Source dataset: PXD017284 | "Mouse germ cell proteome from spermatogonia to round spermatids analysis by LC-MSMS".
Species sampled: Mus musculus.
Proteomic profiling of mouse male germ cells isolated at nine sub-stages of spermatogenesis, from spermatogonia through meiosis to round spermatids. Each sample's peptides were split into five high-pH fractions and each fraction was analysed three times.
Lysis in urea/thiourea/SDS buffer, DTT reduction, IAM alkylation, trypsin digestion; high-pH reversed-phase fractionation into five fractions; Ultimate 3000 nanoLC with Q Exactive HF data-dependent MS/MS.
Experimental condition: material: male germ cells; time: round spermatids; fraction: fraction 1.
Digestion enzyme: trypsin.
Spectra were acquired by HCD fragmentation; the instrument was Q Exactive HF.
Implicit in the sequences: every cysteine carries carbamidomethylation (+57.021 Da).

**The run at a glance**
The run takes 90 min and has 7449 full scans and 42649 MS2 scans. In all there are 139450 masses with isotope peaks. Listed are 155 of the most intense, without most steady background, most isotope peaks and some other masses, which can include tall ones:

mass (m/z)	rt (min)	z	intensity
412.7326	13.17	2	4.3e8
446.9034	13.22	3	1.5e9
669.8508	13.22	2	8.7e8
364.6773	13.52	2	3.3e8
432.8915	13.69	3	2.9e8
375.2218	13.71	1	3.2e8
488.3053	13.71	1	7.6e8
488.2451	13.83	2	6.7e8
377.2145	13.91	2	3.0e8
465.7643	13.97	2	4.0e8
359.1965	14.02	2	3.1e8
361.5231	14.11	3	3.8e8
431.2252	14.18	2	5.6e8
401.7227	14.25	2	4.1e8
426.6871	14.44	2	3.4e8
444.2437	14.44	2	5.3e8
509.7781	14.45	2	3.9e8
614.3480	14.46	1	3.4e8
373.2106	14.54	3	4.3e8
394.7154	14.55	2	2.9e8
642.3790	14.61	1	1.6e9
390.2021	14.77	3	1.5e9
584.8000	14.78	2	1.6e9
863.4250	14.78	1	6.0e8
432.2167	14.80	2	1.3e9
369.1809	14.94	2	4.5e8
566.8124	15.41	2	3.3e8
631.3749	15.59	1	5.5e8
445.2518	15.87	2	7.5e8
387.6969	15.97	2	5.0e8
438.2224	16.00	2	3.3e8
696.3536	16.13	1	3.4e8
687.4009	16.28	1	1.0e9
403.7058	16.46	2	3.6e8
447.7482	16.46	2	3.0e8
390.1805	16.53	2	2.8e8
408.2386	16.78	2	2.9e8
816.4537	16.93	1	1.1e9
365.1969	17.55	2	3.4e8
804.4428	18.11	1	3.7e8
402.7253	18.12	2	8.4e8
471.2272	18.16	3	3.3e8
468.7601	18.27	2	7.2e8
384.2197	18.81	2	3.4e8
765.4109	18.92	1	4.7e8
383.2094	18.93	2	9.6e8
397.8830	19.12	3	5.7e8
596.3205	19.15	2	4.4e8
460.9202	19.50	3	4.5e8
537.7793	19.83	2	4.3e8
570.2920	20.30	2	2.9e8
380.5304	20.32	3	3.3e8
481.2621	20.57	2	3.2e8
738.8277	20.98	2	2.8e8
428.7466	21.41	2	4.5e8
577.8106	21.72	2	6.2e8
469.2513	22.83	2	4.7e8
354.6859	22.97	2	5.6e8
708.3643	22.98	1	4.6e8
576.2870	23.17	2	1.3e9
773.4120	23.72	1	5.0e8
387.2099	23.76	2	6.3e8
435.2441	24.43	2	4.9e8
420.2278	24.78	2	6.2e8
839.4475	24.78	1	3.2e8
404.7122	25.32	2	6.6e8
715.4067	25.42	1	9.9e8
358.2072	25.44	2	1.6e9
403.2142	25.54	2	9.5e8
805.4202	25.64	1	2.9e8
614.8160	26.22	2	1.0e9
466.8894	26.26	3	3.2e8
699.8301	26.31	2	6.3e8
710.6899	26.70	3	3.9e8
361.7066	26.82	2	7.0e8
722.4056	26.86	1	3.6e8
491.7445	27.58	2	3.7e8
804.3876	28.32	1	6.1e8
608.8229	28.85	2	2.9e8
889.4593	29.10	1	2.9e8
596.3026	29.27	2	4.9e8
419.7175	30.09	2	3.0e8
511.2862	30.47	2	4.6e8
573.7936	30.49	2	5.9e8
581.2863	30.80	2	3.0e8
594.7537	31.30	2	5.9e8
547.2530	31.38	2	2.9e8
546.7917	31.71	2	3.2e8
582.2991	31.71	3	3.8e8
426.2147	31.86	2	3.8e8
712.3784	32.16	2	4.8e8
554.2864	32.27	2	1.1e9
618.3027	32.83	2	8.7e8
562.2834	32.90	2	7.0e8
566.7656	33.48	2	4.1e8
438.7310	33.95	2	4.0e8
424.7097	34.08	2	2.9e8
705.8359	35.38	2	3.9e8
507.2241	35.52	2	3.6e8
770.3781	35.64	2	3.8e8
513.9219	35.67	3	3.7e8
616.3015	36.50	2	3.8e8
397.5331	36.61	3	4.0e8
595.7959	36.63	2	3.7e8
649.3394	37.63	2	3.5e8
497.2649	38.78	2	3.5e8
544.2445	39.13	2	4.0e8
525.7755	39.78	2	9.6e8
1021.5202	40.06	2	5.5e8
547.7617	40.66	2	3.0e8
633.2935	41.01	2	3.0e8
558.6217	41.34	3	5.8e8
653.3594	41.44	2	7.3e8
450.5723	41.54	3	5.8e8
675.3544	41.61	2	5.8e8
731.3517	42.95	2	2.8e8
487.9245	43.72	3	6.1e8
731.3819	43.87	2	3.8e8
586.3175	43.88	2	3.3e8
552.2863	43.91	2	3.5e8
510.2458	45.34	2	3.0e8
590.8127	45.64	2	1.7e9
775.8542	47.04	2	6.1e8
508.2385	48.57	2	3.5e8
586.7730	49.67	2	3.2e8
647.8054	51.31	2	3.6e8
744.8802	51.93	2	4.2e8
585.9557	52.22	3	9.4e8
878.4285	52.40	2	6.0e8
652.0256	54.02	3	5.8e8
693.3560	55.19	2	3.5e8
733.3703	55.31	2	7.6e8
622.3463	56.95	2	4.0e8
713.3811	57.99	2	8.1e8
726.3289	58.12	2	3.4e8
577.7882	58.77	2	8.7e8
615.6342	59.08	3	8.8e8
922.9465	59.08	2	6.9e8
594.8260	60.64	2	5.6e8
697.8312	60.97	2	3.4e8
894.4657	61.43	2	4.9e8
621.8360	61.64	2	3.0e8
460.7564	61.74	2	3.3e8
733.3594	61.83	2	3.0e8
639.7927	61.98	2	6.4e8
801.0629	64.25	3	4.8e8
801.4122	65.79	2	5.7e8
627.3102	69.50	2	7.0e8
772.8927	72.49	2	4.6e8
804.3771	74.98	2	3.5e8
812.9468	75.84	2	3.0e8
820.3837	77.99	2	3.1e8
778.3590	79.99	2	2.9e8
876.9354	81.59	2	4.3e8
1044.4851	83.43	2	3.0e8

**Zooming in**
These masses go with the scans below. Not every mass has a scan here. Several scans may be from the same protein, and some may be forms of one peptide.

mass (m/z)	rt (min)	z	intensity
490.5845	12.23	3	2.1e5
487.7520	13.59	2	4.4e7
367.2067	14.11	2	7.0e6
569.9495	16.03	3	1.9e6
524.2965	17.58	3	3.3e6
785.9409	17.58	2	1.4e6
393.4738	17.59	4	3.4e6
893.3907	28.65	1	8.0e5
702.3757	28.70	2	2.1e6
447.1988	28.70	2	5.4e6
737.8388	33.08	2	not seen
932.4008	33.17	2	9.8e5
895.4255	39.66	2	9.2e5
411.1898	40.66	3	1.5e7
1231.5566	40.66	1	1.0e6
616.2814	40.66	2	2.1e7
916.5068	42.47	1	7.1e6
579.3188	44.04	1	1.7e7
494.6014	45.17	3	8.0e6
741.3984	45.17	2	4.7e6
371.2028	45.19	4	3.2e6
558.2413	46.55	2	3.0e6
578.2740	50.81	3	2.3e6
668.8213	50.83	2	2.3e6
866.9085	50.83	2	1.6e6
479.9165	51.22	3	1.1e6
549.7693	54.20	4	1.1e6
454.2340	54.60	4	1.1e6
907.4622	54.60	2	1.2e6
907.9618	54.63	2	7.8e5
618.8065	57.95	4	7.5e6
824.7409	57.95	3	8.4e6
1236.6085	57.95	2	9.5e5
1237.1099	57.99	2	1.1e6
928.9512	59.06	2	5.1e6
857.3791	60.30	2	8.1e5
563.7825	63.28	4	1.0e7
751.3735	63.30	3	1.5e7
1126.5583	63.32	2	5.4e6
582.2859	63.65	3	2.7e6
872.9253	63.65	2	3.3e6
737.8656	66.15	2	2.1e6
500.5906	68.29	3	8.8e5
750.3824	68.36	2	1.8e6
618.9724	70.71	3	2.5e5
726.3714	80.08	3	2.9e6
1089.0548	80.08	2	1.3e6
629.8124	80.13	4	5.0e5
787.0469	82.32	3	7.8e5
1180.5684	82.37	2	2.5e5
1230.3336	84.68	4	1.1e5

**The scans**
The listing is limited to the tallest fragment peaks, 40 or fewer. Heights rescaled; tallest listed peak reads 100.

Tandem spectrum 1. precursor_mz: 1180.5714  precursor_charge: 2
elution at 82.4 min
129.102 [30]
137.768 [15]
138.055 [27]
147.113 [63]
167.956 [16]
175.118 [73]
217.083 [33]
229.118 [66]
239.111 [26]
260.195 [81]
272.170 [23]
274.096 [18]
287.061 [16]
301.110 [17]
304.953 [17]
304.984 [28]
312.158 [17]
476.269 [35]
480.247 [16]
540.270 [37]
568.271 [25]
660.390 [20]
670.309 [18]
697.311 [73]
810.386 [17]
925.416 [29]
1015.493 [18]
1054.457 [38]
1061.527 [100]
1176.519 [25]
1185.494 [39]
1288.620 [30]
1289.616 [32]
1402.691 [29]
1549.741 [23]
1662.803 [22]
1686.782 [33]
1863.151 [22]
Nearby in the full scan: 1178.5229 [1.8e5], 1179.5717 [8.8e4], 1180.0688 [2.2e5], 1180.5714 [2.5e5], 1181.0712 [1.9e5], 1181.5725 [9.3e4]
What each peak is: 147.113 (y1 +K), 260.195 (y2 +I), 476.269 (y4 +TD), 660.390 (y6 +AL), 1061.527 (y10), 1549.741 (y14), 1662.803 (y15 +L), 1015.493 (y18^2+ +THE), 217.083 (b2 +SE), 568.271 (b5 +ITH), 697.311 (b6 +E), 810.386 (b7 +L), 925.416 (b8 +D), 1054.457 (b9 +E), 1185.494 (b10 +M), 129.102 (y1-18), 1288.620 (y12-17), 312.158 (b3-18), 229.118 (internal LD), 239.111 (internal TH), 1289.616 (y12-17 iso1)
ID: SEITHELDEMIGETNALTDIK selected as M+1 - almost certain

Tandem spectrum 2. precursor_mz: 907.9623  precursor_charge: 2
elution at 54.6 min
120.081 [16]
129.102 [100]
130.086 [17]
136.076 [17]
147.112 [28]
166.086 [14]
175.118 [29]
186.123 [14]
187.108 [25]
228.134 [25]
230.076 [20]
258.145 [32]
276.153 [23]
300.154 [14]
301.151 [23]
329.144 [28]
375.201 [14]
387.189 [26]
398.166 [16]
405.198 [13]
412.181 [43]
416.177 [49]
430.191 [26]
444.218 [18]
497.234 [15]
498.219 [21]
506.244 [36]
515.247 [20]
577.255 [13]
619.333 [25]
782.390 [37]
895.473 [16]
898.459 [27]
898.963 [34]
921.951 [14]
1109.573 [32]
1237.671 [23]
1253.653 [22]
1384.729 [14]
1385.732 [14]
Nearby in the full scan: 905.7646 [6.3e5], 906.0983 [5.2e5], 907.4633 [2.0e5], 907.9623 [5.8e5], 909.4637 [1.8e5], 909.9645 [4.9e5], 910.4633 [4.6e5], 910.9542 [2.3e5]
What each peak is: 147.112 (y1 +K), 276.153 (y2 +E), 405.198 (y3 +E), 506.244 (y4 +T), 619.333 (y5 +L), 782.390 (y6 +Y), 895.473 (y7 +I), 1109.573 (y9 +DV), 1237.671 (y10 +K), 1384.729 (y11 +F), 430.191 (b4), 577.255 (b5 +F), 129.102 (y1-18), 130.086 (y1-17), 258.145 (y2-18), 387.189 (y3-18), 412.181 (b4-18), 898.459 (parent-18^2+), 898.963 (parent-17^2+), 186.123 (internal GK), 301.151 (internal GKD), 120.081 (immonium F), 136.076 (immonium Y), 1385.732 (y11 iso1)
ID: EGKDFKDVIYLTEEK selected as M+1 - almost certain

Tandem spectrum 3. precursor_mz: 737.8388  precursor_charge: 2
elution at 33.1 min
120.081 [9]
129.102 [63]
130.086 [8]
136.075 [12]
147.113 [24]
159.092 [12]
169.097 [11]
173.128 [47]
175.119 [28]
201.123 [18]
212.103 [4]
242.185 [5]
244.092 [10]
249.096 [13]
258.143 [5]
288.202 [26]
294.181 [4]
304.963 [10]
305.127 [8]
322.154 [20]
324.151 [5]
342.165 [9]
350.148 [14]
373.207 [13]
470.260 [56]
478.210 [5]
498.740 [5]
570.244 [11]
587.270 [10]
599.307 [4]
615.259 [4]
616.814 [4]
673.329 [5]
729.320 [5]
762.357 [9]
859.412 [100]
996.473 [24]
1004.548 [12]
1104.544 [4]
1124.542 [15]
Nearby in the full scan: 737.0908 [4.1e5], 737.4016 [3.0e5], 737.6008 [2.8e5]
What each peak is: 175.119 (y1 +R), 288.202 (y2 +L), 762.357 (y6), 859.412 (y7 +P), 996.473 (y8 +H), 498.740 (y8^2+), 1124.542 (y9 +Q), 350.148 (b2 +WY), 478.210 (b3 +Q), 615.259 (b4 +H), 322.154 (a2), 587.270 (a4), 136.075 (immonium Y), 159.092 (immonium W)
ID: WYQHPSEEELR selected as M+1 - almost certain

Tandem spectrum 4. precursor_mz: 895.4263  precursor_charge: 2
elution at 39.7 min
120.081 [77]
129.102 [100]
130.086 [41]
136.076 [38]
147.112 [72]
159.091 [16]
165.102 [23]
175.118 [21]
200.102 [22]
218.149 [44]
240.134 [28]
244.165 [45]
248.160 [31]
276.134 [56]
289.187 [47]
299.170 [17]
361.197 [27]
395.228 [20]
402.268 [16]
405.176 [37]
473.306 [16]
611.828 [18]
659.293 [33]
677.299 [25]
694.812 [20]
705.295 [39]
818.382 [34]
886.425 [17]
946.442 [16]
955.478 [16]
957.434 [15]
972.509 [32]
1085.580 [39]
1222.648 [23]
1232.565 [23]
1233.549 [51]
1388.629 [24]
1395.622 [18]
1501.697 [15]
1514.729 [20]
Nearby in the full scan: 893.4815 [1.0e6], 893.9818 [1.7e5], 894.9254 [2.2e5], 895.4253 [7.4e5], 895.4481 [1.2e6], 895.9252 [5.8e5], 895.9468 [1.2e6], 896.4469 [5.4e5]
What each peak is: 147.112 (y1 +K), 248.160 (y2 +T), 395.228 (y3 +F), 957.434 (b8), 1232.565 (b10 +QF), 1395.622 (b11 +Y), 129.102 (y1-18), 130.086 (y1-17), 886.425 (parent-18^2+), 120.081 (immonium F), 136.076 (immonium Y)
ID: RANQQETEQFYFTK - highly likely
Probable co-eluting peptide: FQEYHIQQNEALAAK (2+, m/z 895.45): 218.149 (y2), 276.134 (b2), 289.187 (y3), 402.268 (y4), 405.176 (b3), 473.306 (y5), 705.295 (b5), 818.382 (b6), 946.442 (b7), 972.509 (y9), 1222.648 (y11), 1388.629 (b11), 1501.697 (b12)

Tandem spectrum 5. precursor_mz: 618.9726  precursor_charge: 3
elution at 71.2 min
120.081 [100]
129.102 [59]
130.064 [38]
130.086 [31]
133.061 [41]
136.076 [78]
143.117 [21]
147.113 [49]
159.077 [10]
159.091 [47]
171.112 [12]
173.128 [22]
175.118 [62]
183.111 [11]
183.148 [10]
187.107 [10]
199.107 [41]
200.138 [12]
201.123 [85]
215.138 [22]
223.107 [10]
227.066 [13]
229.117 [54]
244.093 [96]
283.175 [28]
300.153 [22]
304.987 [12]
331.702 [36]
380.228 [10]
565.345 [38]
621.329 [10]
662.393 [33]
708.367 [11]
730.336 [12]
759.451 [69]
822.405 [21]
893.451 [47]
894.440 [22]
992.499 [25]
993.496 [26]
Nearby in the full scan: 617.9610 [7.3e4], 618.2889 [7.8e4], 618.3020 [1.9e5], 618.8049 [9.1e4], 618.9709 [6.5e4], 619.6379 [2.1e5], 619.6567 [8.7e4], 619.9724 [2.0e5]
What each peak is: 175.118 (y1 +R), 565.345 (y5), 283.175 (y5^2+), 662.393 (y6 +P), 331.702 (y6^2+), 759.451 (y7 +P), 380.228 (y7^2+), 229.117 (b2 +DL), 201.123 (a2), 136.076 (immonium Y), 159.091 (immonium W)
ID: DLYTDSDWVPPPPPVR selected as M+1 - highly likely

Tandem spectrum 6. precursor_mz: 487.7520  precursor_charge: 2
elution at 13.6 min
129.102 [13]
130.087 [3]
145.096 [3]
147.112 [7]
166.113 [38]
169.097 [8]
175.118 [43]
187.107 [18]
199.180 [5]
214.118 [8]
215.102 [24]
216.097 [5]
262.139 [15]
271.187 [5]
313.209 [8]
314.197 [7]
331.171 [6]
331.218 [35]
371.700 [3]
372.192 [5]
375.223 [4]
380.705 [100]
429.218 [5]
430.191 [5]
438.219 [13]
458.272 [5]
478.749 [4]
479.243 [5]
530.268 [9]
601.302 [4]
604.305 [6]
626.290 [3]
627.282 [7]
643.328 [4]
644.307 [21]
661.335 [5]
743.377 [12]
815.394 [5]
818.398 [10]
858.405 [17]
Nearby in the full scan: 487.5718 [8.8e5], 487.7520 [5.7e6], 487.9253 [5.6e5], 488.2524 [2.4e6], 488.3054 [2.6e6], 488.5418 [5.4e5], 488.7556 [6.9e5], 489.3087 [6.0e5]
What each peak is: 175.118 (y1 +R), 331.218 (y2 +R), 661.335 (y5 +NTD), 331.171 (y5^2+), 380.705 (y6^2+ +V), 438.219 (y7^2+ +D), 215.102 (b2 +VD), 313.209 (y2-18), 429.218 (y3-17), 530.268 (y4-17), 643.328 (y5-18), 644.307 (y5-17), 743.377 (y6-17), 371.700 (y6-18^2+), 372.192 (y6-17^2+), 858.405 (y7-17), 187.107 (a2), 478.749 (parent-18^2+), 479.243 (parent-17^2+), 214.118 (internal VN), 216.097 (internal NT), 430.191 (internal DVNT)
ID: VDVNTDRR - almost certain

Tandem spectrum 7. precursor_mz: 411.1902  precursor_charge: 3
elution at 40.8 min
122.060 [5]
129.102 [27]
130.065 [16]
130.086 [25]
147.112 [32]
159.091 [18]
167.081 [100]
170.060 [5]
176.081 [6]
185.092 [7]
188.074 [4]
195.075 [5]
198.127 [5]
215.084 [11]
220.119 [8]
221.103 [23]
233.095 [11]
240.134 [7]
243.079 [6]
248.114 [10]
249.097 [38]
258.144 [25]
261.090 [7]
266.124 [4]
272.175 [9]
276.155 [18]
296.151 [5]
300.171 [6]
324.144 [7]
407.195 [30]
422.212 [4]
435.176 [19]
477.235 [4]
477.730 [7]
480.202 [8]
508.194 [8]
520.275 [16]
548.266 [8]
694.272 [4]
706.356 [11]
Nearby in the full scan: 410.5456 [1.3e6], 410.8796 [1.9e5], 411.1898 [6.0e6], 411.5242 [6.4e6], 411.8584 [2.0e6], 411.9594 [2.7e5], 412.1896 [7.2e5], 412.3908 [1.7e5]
What each peak is: 147.112 (y1 +K), 276.155 (y2 +E), 407.195 (y3 +M), 520.275 (y4 +I), 706.356 (y5 +W), 422.212 (y6^2+ +H), 261.090 (b2 +EM), 129.102 (y1-18), 130.086 (y1-17), 258.144 (y2-18), 477.235 (y7-18^2+), 477.730 (y7-17^2+), 243.079 (b2-18), 508.194 (b4-18), 694.272 (b5-18), 233.095 (a2), 159.091 (immonium W)
ID: EMQHWIMEK - almost certain

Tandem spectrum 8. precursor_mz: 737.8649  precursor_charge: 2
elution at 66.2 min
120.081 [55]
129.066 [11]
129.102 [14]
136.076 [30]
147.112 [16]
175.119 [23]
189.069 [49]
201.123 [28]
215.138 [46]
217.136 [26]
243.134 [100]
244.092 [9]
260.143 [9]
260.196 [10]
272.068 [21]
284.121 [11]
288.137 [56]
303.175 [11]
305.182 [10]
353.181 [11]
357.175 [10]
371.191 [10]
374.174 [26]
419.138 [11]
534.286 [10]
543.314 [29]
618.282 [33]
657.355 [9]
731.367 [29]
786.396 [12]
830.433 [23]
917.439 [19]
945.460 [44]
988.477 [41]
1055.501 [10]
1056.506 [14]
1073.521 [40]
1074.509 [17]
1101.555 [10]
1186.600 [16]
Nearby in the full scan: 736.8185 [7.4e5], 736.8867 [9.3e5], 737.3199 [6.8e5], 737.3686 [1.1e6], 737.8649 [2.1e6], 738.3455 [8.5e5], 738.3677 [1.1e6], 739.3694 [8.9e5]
What each peak is: 147.112 (y1 +K), 260.196 (y2 +L), 543.314 (y5 +PAD), 657.355 (y6 +N), 786.396 (y7 +E), 917.439 (y8 +M), 988.477 (y9 +A), 1101.555 (y10 +I), 243.134 (b2 +LE), 374.174 (b3 +M), 129.102 (y1-18), 215.138 (a2), 284.121 (internal PAD)
ID: LEMIAMENPADLK - almost certain

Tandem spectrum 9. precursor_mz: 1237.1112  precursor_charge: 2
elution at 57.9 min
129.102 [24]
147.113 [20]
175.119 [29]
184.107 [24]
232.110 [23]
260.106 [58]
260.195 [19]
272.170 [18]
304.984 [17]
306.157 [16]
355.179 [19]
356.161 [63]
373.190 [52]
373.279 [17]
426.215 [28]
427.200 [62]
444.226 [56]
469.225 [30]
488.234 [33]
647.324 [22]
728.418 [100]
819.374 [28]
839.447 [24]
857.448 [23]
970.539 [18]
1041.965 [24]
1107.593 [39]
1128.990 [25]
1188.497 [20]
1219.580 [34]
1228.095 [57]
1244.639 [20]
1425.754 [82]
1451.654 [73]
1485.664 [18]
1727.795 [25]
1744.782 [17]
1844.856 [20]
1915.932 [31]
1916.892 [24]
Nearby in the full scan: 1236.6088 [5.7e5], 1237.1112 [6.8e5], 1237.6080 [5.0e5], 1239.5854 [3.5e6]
What each peak is: 147.113 (y1 +K), 260.195 (y2 +L), 373.279 (y3 +I), 728.418 (y6 +PEE), 857.448 (y7 +E), 970.539 (y8 +L), 1107.593 (y9 +H), 1244.639 (y10 +H), 1844.856 (y15), 1915.932 (y16 +A), 260.106 (b2 +QM), 373.190 (b3 +I), 444.226 (b4 +A), 1744.782 (b15), 129.102 (y1-18), 839.447 (y7-18), 355.179 (b3-18), 356.161 (b3-17), 426.215 (b4-18), 427.200 (b4-17), 1485.664 (b13-17), 1727.795 (b15-17), 1041.965 (b18-17^2+), 232.110 (a2), 1228.095 (parent-17^2+), 469.225 (internal LEPE)
ID: QMIAIADENQNHHLEPEEILK selected as M+1 - almost certain

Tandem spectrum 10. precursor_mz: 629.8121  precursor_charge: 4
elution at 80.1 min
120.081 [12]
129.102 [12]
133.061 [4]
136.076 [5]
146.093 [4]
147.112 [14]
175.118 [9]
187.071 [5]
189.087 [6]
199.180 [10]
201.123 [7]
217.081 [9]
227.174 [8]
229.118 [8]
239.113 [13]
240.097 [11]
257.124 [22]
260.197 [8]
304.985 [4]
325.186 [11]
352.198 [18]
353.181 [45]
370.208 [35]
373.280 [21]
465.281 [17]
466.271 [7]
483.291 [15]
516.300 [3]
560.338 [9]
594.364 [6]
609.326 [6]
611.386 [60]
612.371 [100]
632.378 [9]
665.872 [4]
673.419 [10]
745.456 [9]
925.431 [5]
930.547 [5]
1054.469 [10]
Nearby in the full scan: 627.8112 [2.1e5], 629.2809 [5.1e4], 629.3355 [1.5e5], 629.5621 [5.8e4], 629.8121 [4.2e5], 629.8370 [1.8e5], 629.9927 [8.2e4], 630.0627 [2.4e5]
What each peak is: 175.118 (y1 +R), 632.378 (y5), 745.456 (y6 +L), 930.547 (y8 +NA), 516.300 (y9^2+ +T), 609.326 (y11^2+ +GE), 665.872 (y12^2+ +I), 217.081 (b2 +SE), 925.431 (b8), 1054.469 (b9 +E), 189.087 (a2)
ID: SEITHELDEMIGETNALTDIKR selected as M+1 - highly likely

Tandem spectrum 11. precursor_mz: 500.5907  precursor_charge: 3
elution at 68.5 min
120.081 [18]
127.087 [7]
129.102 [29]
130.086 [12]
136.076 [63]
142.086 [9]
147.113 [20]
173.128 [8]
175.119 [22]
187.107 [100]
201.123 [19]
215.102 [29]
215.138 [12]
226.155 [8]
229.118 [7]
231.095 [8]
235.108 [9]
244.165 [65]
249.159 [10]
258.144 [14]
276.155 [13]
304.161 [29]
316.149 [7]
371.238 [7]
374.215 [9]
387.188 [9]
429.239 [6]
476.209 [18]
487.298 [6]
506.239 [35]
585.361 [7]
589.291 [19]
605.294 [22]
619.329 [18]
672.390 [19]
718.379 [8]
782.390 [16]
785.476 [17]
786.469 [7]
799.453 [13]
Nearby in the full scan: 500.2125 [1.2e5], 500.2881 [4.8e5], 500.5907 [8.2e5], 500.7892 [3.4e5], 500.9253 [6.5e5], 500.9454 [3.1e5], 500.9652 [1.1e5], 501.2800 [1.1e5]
What each peak is: 147.113 (y1 +K), 276.155 (y2 +E), 506.239 (y4 +TE), 619.329 (y5 +L), 782.390 (y6 +Y), 605.294 (b5), 718.379 (b6 +I), 129.102 (y1-18), 130.086 (y1-17), 258.144 (y2-18), 387.188 (y3-18), 235.108 (a2), 120.081 (immonium F), 136.076 (immonium Y)
ID: DFKDVIYLTEEK - almost certain

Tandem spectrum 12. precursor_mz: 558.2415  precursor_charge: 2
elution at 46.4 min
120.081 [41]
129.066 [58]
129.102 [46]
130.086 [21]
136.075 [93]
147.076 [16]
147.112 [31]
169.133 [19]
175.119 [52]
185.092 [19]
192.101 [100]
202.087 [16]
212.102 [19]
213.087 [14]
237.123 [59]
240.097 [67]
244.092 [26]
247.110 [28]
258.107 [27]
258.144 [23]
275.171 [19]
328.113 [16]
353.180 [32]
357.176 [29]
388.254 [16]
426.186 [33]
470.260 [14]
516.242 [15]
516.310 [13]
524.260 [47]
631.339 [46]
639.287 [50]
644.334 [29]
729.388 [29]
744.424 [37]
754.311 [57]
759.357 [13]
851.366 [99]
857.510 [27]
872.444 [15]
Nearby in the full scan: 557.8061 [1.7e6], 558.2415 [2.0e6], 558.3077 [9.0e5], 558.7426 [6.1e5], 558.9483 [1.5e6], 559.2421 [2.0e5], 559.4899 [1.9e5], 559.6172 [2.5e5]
What each peak is: 175.119 (y1 +R), 524.260 (y3 +WY), 639.287 (y4 +D), 754.311 (y5 +D), 851.366 (y6 +P), 426.186 (y6^2+), 247.110 (b2-18), 237.123 (a2), 328.113 (internal PDD), 136.075 (immonium Y)
ID: YTPDDWYR - almost certain
Probable co-eluting peptide: EQLLDQLQK (2+, m/z 557.81): 147.112 (y1), 258.107 (b2), 275.171 (y2), 388.254 (y3), 516.310 (y4), 631.339 (y5), 744.424 (y6), 857.510 (y7)

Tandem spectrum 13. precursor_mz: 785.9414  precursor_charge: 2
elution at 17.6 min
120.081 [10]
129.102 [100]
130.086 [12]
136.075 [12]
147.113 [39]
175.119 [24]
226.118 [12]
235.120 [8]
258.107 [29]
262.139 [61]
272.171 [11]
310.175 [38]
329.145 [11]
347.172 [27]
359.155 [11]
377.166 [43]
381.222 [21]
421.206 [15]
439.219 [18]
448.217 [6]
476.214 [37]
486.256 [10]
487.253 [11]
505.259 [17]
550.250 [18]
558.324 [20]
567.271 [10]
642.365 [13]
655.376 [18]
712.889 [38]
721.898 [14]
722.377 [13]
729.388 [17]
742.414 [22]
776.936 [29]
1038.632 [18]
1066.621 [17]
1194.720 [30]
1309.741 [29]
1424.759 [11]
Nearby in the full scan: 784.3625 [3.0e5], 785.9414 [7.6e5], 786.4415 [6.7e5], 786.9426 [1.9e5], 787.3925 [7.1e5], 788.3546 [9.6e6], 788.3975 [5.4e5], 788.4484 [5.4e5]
What each peak is: 147.113 (y1 +K), 262.139 (y2 +D), 377.166 (y3 +D), 505.259 (y4 +K), 486.256 (b4), 1066.621 (b9), 1194.720 (b10 +K), 1309.741 (b11 +D), 655.376 (b11^2+), 1424.759 (b12 +D), 712.889 (b12^2+), 129.102 (y1-18), 130.086 (y1-17), 359.155 (y3-18), 487.253 (y4-18), 722.377 (b6-17), 1038.632 (a9), 776.936 (parent-18^2+)
ID: IKEDRPITIKDDK - almost certain

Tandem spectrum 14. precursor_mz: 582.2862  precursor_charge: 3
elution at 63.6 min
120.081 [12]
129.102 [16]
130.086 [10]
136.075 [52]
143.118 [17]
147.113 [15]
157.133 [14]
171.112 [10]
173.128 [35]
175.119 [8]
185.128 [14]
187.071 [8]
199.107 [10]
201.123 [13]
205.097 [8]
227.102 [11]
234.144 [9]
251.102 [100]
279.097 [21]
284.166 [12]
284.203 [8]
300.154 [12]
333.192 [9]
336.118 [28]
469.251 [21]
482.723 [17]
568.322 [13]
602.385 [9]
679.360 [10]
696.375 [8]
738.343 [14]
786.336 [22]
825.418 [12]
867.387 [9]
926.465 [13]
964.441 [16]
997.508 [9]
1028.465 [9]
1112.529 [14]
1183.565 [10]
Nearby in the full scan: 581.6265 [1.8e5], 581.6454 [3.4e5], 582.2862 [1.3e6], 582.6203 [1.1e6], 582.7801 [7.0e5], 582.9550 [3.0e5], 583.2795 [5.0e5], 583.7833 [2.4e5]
What each peak is: 147.113 (y1 +K), 469.251 (y4 +GQH), 568.322 (y5 +V), 696.375 (y6 +Q), 825.418 (y7 +E), 926.465 (y8 +T), 997.508 (y9 +A), 1112.529 (y10 +D), 1183.565 (y11 +A), 279.097 (b2 +N[Deamidated]Y), 336.118 (b3 +G), 129.102 (y1-18), 130.086 (y1-17), 251.102 (a2), 143.118 (internal GI-28), 157.133 (internal LA-28), 171.112 (internal GI), 185.128 (internal LA), 187.071 (internal AD), 300.154 (internal LAD), 136.075 (immonium Y)
ID: N[Deamidated]YGILADATEQVGQHK - almost certain

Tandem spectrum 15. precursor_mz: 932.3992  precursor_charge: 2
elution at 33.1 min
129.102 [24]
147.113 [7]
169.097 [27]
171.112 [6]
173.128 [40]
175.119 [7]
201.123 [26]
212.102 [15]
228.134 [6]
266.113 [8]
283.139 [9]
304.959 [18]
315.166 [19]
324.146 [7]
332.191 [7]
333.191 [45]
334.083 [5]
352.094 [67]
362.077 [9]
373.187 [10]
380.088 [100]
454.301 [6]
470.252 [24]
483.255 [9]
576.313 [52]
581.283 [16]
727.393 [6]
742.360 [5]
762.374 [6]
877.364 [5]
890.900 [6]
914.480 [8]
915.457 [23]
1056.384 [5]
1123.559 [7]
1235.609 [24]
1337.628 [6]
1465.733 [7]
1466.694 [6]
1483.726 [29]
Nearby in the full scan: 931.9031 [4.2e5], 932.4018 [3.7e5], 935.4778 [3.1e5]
What each peak is: none made
ID: not identified

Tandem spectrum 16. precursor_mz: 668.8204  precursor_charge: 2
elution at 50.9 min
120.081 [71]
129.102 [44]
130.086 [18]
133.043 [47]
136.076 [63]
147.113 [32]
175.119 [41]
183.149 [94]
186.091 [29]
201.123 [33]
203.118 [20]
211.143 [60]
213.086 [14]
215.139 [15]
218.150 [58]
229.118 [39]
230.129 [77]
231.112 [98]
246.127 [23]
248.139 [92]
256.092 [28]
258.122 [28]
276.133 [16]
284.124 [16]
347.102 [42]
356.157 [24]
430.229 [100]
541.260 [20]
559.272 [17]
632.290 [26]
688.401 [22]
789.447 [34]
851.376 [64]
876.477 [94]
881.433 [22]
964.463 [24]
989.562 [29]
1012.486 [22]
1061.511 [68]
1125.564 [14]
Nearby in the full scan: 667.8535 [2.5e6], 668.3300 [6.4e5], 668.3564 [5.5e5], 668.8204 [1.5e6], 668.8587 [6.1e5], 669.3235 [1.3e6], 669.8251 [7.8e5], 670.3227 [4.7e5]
What each peak is: 147.113 (y1 +K), 218.150 (y2 +A), 430.229 (y4 +PD), 559.272 (y5 +E), 851.376 (y7 +YE), 964.463 (y8 +L), 1061.511 (y9 +P), 276.133 (b2 +QF), 129.102 (y1-18), 130.086 (y1-17), 201.123 (y2-17), 541.260 (y5-18), 258.122 (b2-18), 356.157 (b3-17), 248.139 (a2), 183.149 (internal PL-28), 211.143 (internal PL), 213.086 (internal PD), 284.124 (internal PDA), 632.290 (internal PLYEE), 120.081 (immonium F), 136.076 (immonium Y)
ID: QFPLYEEPDAK - almost certain

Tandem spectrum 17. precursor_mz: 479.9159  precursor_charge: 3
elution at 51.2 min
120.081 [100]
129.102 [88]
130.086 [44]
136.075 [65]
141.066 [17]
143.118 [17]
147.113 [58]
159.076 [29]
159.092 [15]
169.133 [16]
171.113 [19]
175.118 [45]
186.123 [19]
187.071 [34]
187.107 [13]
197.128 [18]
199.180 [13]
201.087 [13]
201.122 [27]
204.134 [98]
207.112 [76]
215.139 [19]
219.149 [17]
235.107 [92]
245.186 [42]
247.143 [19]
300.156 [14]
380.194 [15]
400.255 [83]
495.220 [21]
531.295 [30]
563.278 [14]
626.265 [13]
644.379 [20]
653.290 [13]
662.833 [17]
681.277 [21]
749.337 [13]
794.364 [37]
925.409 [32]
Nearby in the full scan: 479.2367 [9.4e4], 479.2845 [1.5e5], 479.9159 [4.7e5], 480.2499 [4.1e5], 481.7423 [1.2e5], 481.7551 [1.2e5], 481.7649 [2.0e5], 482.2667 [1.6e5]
What each peak is: 147.113 (y1 +K), 204.134 (y2 +G), 400.255 (y4 +PV), 531.295 (y5 +M), 644.379 (y6 +L), 662.833 (y12^2+), 171.113 (b2 +IG), 300.156 (b3 +E), 794.364 (b7), 129.102 (y1-18), 130.086 (y1-17), 186.123 (y2-18), 187.107 (y2-17), 143.118 (a2), 380.194 (internal EHL), 495.220 (internal LDEH)
ID: IGELDEHLMPVGK - almost certain

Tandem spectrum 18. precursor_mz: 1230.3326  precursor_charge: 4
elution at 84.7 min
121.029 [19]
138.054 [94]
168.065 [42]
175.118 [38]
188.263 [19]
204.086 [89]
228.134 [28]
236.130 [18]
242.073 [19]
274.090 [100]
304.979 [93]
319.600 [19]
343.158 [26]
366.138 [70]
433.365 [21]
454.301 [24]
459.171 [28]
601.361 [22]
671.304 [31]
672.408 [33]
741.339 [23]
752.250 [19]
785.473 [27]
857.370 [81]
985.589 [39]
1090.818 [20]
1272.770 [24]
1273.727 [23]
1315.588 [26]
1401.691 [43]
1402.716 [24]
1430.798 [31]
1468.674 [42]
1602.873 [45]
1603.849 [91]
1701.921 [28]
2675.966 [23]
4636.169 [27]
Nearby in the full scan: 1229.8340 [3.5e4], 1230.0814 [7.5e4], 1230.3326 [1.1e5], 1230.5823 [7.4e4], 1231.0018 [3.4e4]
What each peak is: none made
ID: unidentified

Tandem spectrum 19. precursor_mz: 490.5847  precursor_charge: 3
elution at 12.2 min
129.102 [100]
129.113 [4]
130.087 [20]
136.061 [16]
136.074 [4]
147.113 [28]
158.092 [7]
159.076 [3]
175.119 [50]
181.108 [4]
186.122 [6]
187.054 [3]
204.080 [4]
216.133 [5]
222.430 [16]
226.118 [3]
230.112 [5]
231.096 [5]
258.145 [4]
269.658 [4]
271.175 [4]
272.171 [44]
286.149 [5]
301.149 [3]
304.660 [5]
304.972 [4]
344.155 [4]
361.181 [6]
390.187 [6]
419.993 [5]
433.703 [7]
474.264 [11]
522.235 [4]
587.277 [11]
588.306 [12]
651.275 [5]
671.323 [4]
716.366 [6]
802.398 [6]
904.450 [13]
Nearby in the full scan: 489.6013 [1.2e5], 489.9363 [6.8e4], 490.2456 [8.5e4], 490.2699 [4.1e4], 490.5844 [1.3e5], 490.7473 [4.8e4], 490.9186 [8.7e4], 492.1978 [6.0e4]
What each peak is: 175.119 (y1 +R), 361.181 (y3 +GE), 474.264 (y4 +L), 588.306 (y5 +N), 716.366 (y6 +Q), 904.450 (y8 +ST), 671.323 (y12^2+), 158.092 (y1-17), 286.149 (y2-18), 344.155 (y3-17), 301.149 (internal TQA), 129.113 (immonium R)
ID: KTQAHSTQNLGER - almost certain

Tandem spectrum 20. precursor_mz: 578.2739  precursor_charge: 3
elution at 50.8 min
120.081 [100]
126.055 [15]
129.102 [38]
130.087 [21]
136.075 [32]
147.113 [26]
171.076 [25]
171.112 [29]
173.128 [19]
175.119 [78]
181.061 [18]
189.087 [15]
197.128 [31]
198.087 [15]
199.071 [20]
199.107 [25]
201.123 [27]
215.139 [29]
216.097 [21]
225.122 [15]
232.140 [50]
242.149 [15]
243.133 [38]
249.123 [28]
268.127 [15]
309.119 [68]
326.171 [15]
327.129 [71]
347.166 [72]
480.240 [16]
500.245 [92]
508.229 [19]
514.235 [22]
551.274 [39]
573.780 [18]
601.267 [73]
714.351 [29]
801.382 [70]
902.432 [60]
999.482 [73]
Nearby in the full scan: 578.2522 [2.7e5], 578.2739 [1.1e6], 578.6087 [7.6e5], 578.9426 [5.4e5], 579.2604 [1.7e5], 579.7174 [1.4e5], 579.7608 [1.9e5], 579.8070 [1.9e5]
What each peak is: 175.119 (y1 +R), 514.235 (y4 +SHD), 601.267 (y5 +S), 714.351 (y6 +L), 801.382 (y7 +S), 902.432 (y8 +T), 999.482 (y9 +P), 500.245 (y9^2+), 573.780 (y10^2+ +F), 199.071 (b2-18), 327.129 (b3-18), 189.087 (a2), 171.112 (internal PT-28), 173.128 (internal SL-28), 198.087 (internal SQ-18), 199.107 (internal PT), 201.123 (internal SL), 215.139 (internal LE-28), 216.097 (internal SQ), 225.122 (internal LE-18), 242.149 (internal QL), 243.133 (internal LE), 120.081 (immonium F)
ID: ESQLEFPTSLSSHDR - almost certain

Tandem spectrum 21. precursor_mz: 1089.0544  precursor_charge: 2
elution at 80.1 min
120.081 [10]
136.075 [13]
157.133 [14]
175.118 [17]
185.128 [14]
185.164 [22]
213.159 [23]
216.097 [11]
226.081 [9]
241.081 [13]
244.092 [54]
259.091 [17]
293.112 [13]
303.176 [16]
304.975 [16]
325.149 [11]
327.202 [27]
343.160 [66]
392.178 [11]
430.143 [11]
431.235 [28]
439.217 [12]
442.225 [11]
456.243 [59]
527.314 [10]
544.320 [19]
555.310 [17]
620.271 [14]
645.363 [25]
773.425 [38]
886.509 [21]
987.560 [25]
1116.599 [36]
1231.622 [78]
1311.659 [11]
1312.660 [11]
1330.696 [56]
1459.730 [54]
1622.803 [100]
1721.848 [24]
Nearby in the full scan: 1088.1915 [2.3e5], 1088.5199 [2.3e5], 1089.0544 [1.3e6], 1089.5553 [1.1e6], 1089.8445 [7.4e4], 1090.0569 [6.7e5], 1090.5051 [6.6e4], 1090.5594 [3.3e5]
What each peak is: 175.118 (y1 +R), 303.176 (y2 +Q), 431.235 (y3 +Q), 544.320 (y4 +L), 645.363 (y5 +T), 773.425 (y6 +Q), 886.509 (y7 +I), 987.560 (y8 +T), 1116.599 (y9 +E), 1231.622 (y10 +D), 1330.696 (y11 +V), 1459.730 (y12 +E), 1622.803 (y13 +Y), 1721.848 (y14 +V), 213.159 (b2 +LV), 327.202 (b3 +N), 456.243 (b4 +E), 555.310 (b5 +V), 439.217 (b4-17), 185.164 (a2), 527.314 (a5), 216.097 (internal NE-28), 226.081 (internal NE-18), 244.092 (internal NE), 293.112 (internal YE), 325.149 (internal VNE-18), 343.160 (internal VNE), 392.178 (internal EVY), 442.225 (internal VNEV), 136.075 (immonium Y)
ID: LVNEVYEVDETIQTLQQR - almost certain

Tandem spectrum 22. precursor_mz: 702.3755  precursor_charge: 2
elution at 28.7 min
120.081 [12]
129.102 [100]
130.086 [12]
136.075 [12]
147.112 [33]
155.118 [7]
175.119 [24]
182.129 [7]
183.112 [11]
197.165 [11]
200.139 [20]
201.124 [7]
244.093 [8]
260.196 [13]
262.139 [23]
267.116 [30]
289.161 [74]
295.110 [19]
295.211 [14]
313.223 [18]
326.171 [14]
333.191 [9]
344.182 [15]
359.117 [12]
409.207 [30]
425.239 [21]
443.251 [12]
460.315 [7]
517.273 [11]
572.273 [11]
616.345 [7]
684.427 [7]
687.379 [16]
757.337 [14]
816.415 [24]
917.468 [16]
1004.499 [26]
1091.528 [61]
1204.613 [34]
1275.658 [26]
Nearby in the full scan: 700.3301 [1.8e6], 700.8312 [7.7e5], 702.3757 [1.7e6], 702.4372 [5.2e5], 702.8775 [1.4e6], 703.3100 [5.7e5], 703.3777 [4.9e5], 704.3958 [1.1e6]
What each peak is: 175.119 (y1 +R), 289.161 (y2 +N), 517.273 (y4 +LN[Deamidated]), 616.345 (y5 +V), 687.379 (y6 +A), 816.415 (y7 +E), 917.468 (y8 +T), 1004.499 (y9 +S), 1091.528 (y10 +S), 1204.613 (y11 +I), 1275.658 (y12 +A), 200.139 (b2 +KA), 313.223 (b3 +I), 182.129 (b2-18), 183.112 (b2-17), 295.211 (b3-18), 201.124 (internal IS)
ID: KAISSTEAVLN[Deamidated]NR - highly likely

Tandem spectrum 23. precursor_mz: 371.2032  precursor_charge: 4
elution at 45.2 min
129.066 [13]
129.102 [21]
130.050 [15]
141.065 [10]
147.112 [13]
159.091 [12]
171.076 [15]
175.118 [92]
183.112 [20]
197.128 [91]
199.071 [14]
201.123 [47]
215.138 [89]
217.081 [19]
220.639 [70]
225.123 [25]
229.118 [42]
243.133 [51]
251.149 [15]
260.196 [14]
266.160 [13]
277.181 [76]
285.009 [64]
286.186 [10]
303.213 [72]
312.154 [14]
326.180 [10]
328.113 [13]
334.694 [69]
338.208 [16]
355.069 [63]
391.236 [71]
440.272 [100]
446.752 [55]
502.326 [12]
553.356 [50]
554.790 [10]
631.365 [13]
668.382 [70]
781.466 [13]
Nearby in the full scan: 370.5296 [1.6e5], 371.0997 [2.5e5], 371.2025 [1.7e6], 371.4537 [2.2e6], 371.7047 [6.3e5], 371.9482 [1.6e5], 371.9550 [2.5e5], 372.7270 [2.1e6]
What each peak is: 175.118 (y1 +R), 303.213 (y2 +K), 440.272 (y3 +H), 220.639 (y3^2+), 553.356 (y4 +L), 277.181 (y4^2+), 668.382 (y5 +D), 334.694 (y5^2+), 781.466 (y6 +L), 391.236 (y6^2+), 243.133 (b2 +EL), 286.186 (y2-17), 326.180 (y5-17^2+), 446.752 (y7-18^2+), 554.790 (y9-18^2+), 225.123 (b2-18), 338.208 (b3-18), 215.138 (a2), 199.071 (internal DT-18), 201.123 (internal LD-28), 217.081 (internal DT), 229.118 (internal LD), 251.149 (internal LH), 266.160 (internal HK)
ID: ELLDTELDLHKR - almost certain

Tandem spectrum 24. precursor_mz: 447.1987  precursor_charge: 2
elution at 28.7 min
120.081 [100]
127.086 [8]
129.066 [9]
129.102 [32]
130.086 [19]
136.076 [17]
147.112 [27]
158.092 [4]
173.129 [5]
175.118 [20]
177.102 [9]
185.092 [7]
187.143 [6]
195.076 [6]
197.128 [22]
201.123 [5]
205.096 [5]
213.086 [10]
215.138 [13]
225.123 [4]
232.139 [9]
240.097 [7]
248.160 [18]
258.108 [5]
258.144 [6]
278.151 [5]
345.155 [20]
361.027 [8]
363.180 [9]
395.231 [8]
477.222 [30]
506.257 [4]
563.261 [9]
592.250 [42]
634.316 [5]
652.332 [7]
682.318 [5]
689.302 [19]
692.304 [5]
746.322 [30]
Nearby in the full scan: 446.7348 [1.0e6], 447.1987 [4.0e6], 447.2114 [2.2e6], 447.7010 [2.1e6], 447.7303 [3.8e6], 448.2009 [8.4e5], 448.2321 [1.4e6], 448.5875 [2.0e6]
What each peak is: 175.118 (y1 +R), 232.139 (y2 +G), 363.180 (y3 +M), 477.222 (y4 +N), 592.250 (y5 +D), 689.302 (y6 +P), 345.155 (y6^2+), 746.322 (y7 +G), 205.096 (b2 +FG), 158.092 (y1-17), 177.102 (a2), 185.092 (internal PD-28), 213.086 (internal PD), 120.081 (immonium F)
ID: FGPDNMGR - almost certain

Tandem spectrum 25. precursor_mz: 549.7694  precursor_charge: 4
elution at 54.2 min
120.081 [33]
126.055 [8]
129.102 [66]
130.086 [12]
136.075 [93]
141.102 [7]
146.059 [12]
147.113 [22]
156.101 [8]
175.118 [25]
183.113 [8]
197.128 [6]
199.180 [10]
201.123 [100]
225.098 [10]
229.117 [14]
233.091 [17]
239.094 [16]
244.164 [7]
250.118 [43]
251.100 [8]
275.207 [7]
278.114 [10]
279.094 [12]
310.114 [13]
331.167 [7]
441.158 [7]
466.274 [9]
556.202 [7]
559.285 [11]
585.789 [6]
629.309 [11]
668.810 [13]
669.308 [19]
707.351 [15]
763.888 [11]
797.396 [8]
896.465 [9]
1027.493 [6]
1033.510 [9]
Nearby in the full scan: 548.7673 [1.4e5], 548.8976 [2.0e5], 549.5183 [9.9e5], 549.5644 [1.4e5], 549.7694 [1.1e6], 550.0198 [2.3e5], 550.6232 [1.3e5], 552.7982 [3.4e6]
What each peak is: 147.113 (y1 +K), 275.207 (y2 +K), 1033.510 (y9), 585.789 (y10^2+ +H), 629.309 (y11^2+ +S), 707.351 (y13^2+ +GV), 763.888 (y14^2+ +L), 278.114 (b2 +NY), 556.202 (b4 +YD), 129.102 (y1-18), 130.086 (y1-17), 250.118 (a2), 136.075 (immonium Y)
ID: NYYDILGVSHNASDEELKK selected as M+1 - almost certain

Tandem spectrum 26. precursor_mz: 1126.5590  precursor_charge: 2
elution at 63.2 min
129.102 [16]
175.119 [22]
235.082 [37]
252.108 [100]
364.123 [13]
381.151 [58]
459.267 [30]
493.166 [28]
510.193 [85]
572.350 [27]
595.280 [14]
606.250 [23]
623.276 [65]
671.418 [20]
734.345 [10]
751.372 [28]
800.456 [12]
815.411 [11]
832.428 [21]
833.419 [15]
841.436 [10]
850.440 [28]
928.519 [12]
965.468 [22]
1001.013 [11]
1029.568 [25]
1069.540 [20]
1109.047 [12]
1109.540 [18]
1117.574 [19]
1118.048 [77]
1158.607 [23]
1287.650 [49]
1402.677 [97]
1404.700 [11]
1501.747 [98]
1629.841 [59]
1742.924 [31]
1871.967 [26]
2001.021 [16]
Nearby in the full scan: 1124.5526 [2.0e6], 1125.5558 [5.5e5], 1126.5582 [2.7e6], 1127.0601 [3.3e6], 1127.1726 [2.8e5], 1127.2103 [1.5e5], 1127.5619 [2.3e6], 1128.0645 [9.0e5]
What each peak is: 175.119 (y1 +R), 459.267 (y4 +GNL), 572.350 (y5 +L), 671.418 (y6 +V), 800.456 (y7 +E), 928.519 (y8 +Q), 1029.568 (y9 +T), 1158.607 (y10 +E), 1287.650 (y11 +E), 1402.677 (y12 +D), 1501.747 (y13 +V), 1629.841 (y14 +K), 1742.924 (y15 +L), 1871.967 (y16 +E), 2001.021 (y17 +E), 1001.013 (y17^2+), 1069.540 (y18^2+ +H), 252.108 (b2 +NH), 381.151 (b3 +E), 510.193 (b4 +E), 623.276 (b5 +L), 751.372 (b6 +K), 850.440 (b7 +V), 965.468 (b8 +D), 235.082 (b2-17), 364.123 (b3-17), 493.166 (b4-17), 606.250 (b5-17), 734.345 (b6-17), 832.428 (b7-18), 833.419 (b7-17), 595.280 (a5), 1118.048 (parent-17^2+)
ID: NHEELKVDEETQEVLGNLR - almost certain

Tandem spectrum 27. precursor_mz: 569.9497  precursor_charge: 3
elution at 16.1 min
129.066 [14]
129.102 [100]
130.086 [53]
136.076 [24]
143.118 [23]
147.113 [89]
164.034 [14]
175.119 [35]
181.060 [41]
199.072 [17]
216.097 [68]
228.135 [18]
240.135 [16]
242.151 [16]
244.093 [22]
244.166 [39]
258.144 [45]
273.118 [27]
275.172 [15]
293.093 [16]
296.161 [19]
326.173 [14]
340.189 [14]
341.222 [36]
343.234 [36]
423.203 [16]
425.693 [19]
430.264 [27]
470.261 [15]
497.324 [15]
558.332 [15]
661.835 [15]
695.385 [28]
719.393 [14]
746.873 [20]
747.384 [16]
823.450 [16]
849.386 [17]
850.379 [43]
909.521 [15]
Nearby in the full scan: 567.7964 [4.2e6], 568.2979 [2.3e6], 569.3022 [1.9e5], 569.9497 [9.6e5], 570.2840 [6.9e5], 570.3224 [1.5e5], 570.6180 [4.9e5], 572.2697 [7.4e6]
What each peak is: 147.113 (y1 +K), 275.172 (y2 +Q), 661.835 (y10^2+), 129.102 (y1-18), 130.086 (y1-17), 258.144 (y2-17), 240.135 (b2-17)
ID: KQEM[Oxidation]LEKQIECQK - more likely than not

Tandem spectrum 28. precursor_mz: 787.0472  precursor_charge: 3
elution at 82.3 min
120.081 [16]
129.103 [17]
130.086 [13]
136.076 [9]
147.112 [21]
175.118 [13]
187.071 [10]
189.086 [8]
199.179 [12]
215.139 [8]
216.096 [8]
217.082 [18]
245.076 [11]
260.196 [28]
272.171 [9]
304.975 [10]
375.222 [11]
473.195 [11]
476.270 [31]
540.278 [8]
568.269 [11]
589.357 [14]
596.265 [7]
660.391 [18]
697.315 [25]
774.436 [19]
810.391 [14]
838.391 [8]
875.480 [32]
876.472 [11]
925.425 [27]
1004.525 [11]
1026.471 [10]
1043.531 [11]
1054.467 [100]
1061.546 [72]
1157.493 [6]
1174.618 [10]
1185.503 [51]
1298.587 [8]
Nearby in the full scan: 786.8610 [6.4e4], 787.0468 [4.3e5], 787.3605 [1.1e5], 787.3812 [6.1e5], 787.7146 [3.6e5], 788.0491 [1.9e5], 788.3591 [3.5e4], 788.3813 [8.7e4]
What each peak is: 147.112 (y1 +K), 260.196 (y2 +I), 375.222 (y3 +D), 476.270 (y4 +T), 589.357 (y5 +L), 660.391 (y6 +A), 774.436 (y7 +N), 875.480 (y8 +T), 1004.525 (y9 +E), 1061.546 (y10 +G), 1174.618 (y11 +I), 217.082 (b2 +SE), 568.269 (b5 +ITH), 697.315 (b6 +E), 810.391 (b7 +L), 925.425 (b8 +D), 1054.467 (b9 +E), 1185.503 (b10 +M), 1298.587 (b11 +I), 129.103 (y1-18), 130.086 (y1-17), 1043.531 (y10-18), 189.086 (a2), 540.278 (a5), 1026.471 (a9), 187.071 (internal GE), 215.139 (internal IT), 216.096 (internal TN), 245.076 (internal DE)
ID: SEITHELDEMIGETNALTDIK - almost certain

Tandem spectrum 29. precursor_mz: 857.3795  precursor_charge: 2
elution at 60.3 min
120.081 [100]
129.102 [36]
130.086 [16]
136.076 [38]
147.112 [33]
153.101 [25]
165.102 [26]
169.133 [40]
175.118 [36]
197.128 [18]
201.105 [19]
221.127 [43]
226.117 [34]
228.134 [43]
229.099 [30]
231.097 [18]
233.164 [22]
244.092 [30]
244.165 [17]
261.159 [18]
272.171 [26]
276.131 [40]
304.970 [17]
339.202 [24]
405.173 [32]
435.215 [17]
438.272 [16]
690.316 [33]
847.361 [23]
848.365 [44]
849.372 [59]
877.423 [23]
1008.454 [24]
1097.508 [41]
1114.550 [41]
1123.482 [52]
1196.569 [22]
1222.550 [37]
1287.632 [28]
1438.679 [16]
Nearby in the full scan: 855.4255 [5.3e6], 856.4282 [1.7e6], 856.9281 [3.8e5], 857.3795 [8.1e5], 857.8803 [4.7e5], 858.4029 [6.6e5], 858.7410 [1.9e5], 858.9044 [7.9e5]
What each peak is: 175.118 (y1 +R), 877.423 (y7), 1008.454 (y8 +M), 1123.482 (y9 +D), 1222.550 (y10 +V), 221.127 (a2), 848.365 (parent-18^2+), 120.081 (immonium F)
ID: TFNEVDMSNIQEMR - highly likely

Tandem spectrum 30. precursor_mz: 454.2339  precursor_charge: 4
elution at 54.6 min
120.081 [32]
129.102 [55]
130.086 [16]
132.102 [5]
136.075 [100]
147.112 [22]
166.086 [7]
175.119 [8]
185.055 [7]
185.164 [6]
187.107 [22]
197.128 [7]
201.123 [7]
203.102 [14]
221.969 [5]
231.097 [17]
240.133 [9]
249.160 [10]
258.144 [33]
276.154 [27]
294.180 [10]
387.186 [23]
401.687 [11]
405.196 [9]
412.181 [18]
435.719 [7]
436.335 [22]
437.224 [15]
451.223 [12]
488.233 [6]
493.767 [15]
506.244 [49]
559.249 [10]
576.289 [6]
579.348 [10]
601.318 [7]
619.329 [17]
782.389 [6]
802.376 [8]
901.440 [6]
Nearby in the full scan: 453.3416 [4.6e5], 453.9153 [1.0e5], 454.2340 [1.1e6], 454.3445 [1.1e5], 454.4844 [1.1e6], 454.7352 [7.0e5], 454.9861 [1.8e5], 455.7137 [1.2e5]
Compared with scan 11, this peptide measures about 314.16 Da heavier. Recurring here: scan 11's y1, y2, y4, y5 and y6.
What each peak is: 147.112 (y1 +K), 276.154 (y2 +E), 405.196 (y3 +E), 203.102 (y3^2+), 506.244 (y4 +T), 619.329 (y5 +L), 782.389 (y6 +Y), 129.102 (y1-18), 130.086 (y1-17), 258.144 (y2-18), 387.186 (y3-18), 488.233 (y4-18), 601.318 (y5-18), 412.181 (b4-18), 559.249 (b5-18), 802.376 (b7-18), 401.687 (b7-18^2+), 901.440 (b8-18), 451.223 (b8-18^2+), 231.097 (internal TE), 120.081 (immonium F), 136.075 (immonium Y)
ID: EGKDFKDVIYLTEEK - highly likely

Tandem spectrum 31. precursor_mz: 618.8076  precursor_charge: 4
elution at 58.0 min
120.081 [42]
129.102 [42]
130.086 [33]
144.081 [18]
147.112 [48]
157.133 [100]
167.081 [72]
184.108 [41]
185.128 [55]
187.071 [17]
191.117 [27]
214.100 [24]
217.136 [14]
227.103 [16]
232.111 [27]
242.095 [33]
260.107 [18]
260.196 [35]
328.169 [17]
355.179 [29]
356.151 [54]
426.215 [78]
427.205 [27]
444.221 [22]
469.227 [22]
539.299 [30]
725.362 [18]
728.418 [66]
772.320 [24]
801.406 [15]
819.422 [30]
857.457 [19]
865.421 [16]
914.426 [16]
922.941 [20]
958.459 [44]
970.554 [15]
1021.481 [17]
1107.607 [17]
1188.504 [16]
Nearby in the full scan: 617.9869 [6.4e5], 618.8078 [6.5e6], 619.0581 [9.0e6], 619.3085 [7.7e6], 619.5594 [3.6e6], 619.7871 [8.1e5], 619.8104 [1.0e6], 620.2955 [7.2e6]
What each peak is: 147.112 (y1 +K), 260.196 (y2 +L), 728.418 (y6), 857.457 (y7 +E), 970.554 (y8 +L), 1107.607 (y9 +H), 865.421 (y14^2+), 922.941 (y15^2+ +D), 958.459 (y16^2+ +A), 260.107 (b2 +QM), 444.221 (b4 +IA), 129.102 (y1-18), 130.086 (y1-17), 914.426 (y15-17^2+), 242.095 (b2-18), 355.179 (b3-18), 426.215 (b4-18), 427.205 (b4-17), 539.299 (b5-18), 725.362 (b7-18), 232.111 (a2), 157.133 (internal IA-28), 185.128 (internal IA), 187.071 (internal AD), 227.103 (internal EP), 469.227 (internal LEPE)
ID: QMIAIADENQNHHLEPEEILK - almost certain

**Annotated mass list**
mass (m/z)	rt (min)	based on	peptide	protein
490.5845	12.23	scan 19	KTQAHSTQNLGER	Tekt3
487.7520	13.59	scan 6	VDVNTDRR	Sdf4
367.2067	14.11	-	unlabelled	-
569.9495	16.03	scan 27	KQEM[Oxidation]LEKQIECQK (uncertain)	Rbm27, if the peptide is right
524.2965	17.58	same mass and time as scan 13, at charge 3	IKEDRPITIKDDK	Vps28
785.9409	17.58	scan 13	IKEDRPITIKDDK	Vps28
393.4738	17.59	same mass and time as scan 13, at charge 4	IKEDRPITIKDDK	Vps28
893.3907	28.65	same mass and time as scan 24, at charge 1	FGPDNMGR	Akap8
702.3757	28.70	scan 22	KAISSTEAVLN[Deamidated]NR	Rbm27 (or a close relative)
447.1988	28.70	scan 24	FGPDNMGR	Akap8
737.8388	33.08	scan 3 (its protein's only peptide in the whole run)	WYQHPSEEELR selected as M+1	Tmem161b (rests on one peptide)
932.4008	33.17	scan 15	unlabelled	-
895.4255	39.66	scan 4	RANQQETEQFYFTK	Srgap2
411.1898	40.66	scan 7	EMQHWIMEK	Sdf4
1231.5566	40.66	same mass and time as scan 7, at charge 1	EMQHWIMEK	Sdf4
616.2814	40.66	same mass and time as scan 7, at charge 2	EMQHWIMEK	Sdf4
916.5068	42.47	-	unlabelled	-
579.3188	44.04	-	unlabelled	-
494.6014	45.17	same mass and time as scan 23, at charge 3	ELLDTELDLHKR	Rbm27
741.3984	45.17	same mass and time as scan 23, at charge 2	ELLDTELDLHKR	Rbm27
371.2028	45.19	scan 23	ELLDTELDLHKR	Rbm27
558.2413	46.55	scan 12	YTPDDWYR	Tekt3
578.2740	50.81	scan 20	ESQLEFPTSLSSHDR	Ighmbp2
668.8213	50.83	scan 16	QFPLYEEPDAK	Akap8
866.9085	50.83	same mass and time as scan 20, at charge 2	ESQLEFPTSLSSHDR	Ighmbp2
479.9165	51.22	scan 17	IGELDEHLMPVGK	Dicer1
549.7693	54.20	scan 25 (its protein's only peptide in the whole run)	NYYDILGVSHNASDEELKK selected as M+1	Dnajc18 (rests on one peptide)
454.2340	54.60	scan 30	EGKDFKDVIYLTEEK	Ube3a
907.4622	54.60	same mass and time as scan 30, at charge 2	EGKDFKDVIYLTEEK	Ube3a
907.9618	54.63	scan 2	EGKDFKDVIYLTEEK selected as M+1	Ube3a
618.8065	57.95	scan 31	QMIAIADENQNHHLEPEEILK	Sdf4
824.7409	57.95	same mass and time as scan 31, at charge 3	QMIAIADENQNHHLEPEEILK	Sdf4
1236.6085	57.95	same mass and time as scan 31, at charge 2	QMIAIADENQNHHLEPEEILK	Sdf4
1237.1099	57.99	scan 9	QMIAIADENQNHHLEPEEILK selected as M+1	Sdf4
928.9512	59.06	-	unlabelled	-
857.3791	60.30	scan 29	TFNEVDMSNIQEMR	Dlst
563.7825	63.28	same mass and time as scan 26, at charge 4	NHEELKVDEETQEVLGNLR	Sdf4
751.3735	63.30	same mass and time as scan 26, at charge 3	NHEELKVDEETQEVLGNLR	Sdf4
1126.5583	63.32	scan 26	NHEELKVDEETQEVLGNLR	Sdf4
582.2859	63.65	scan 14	N[Deamidated]YGILADATEQVGQHK	Api5
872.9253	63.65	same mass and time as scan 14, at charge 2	N[Deamidated]YGILADATEQVGQHK	Api5
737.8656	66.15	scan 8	LEMIAMENPADLK	Ube3a
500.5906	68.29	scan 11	DFKDVIYLTEEK	Ube3a
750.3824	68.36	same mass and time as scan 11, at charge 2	DFKDVIYLTEEK	Ube3a
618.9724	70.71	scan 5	DLYTDSDWVPPPPPVR selected as M+1	Rbm15
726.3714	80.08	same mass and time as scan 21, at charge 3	LVNEVYEVDETIQTLQQR	Tekt3
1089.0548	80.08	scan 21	LVNEVYEVDETIQTLQQR	Tekt3
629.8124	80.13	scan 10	SEITHELDEMIGETNALTDIKR selected as M+1	Tekt3
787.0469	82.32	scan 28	SEITHELDEMIGETNALTDIK	Tekt3
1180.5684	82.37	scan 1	SEITHELDEMIGETNALTDIK selected as M+1	Tekt3
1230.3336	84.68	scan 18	unlabelled	-

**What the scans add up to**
- Scans 1, 10, 12, 19, 21 and 28: 5 peptides of Tektin-3 (Tekt3, Q6X6Z7). These scans cover residues 94-101, 137-149, 158-179 and 420-437 of its 490 residues.
- Scans 2, 8, 11 and 30: 3 peptides of Ubiquitin-protein ligase E3A (Ube3a, O08759). These scans cover residues 113-127 and 535-547 of its 870 residues.
- Scans 6, 7, 9, 26 and 31: 4 peptides of 45 kDa calcium-binding protein (Sdf4, Q61112). These scans cover residues 109-116, 121-129, 182-200 and 320-340 of its 361 residues.
- Scans 16 and 24: 2 peptides of A-kinase anchor protein 8 (Akap8, Q9DBR0). These scans cover residues 293-300 and 304-314 of its 687 residues.
- Scans 22 and 23: 2 peptides of RNA-binding protein 27 (Rbm27, Q5SFM8). These scans cover residues 653-665 and 902-913 of its 1060 residues. 1 of the peptides could also come from a close relative. Scan 27 may belong here too.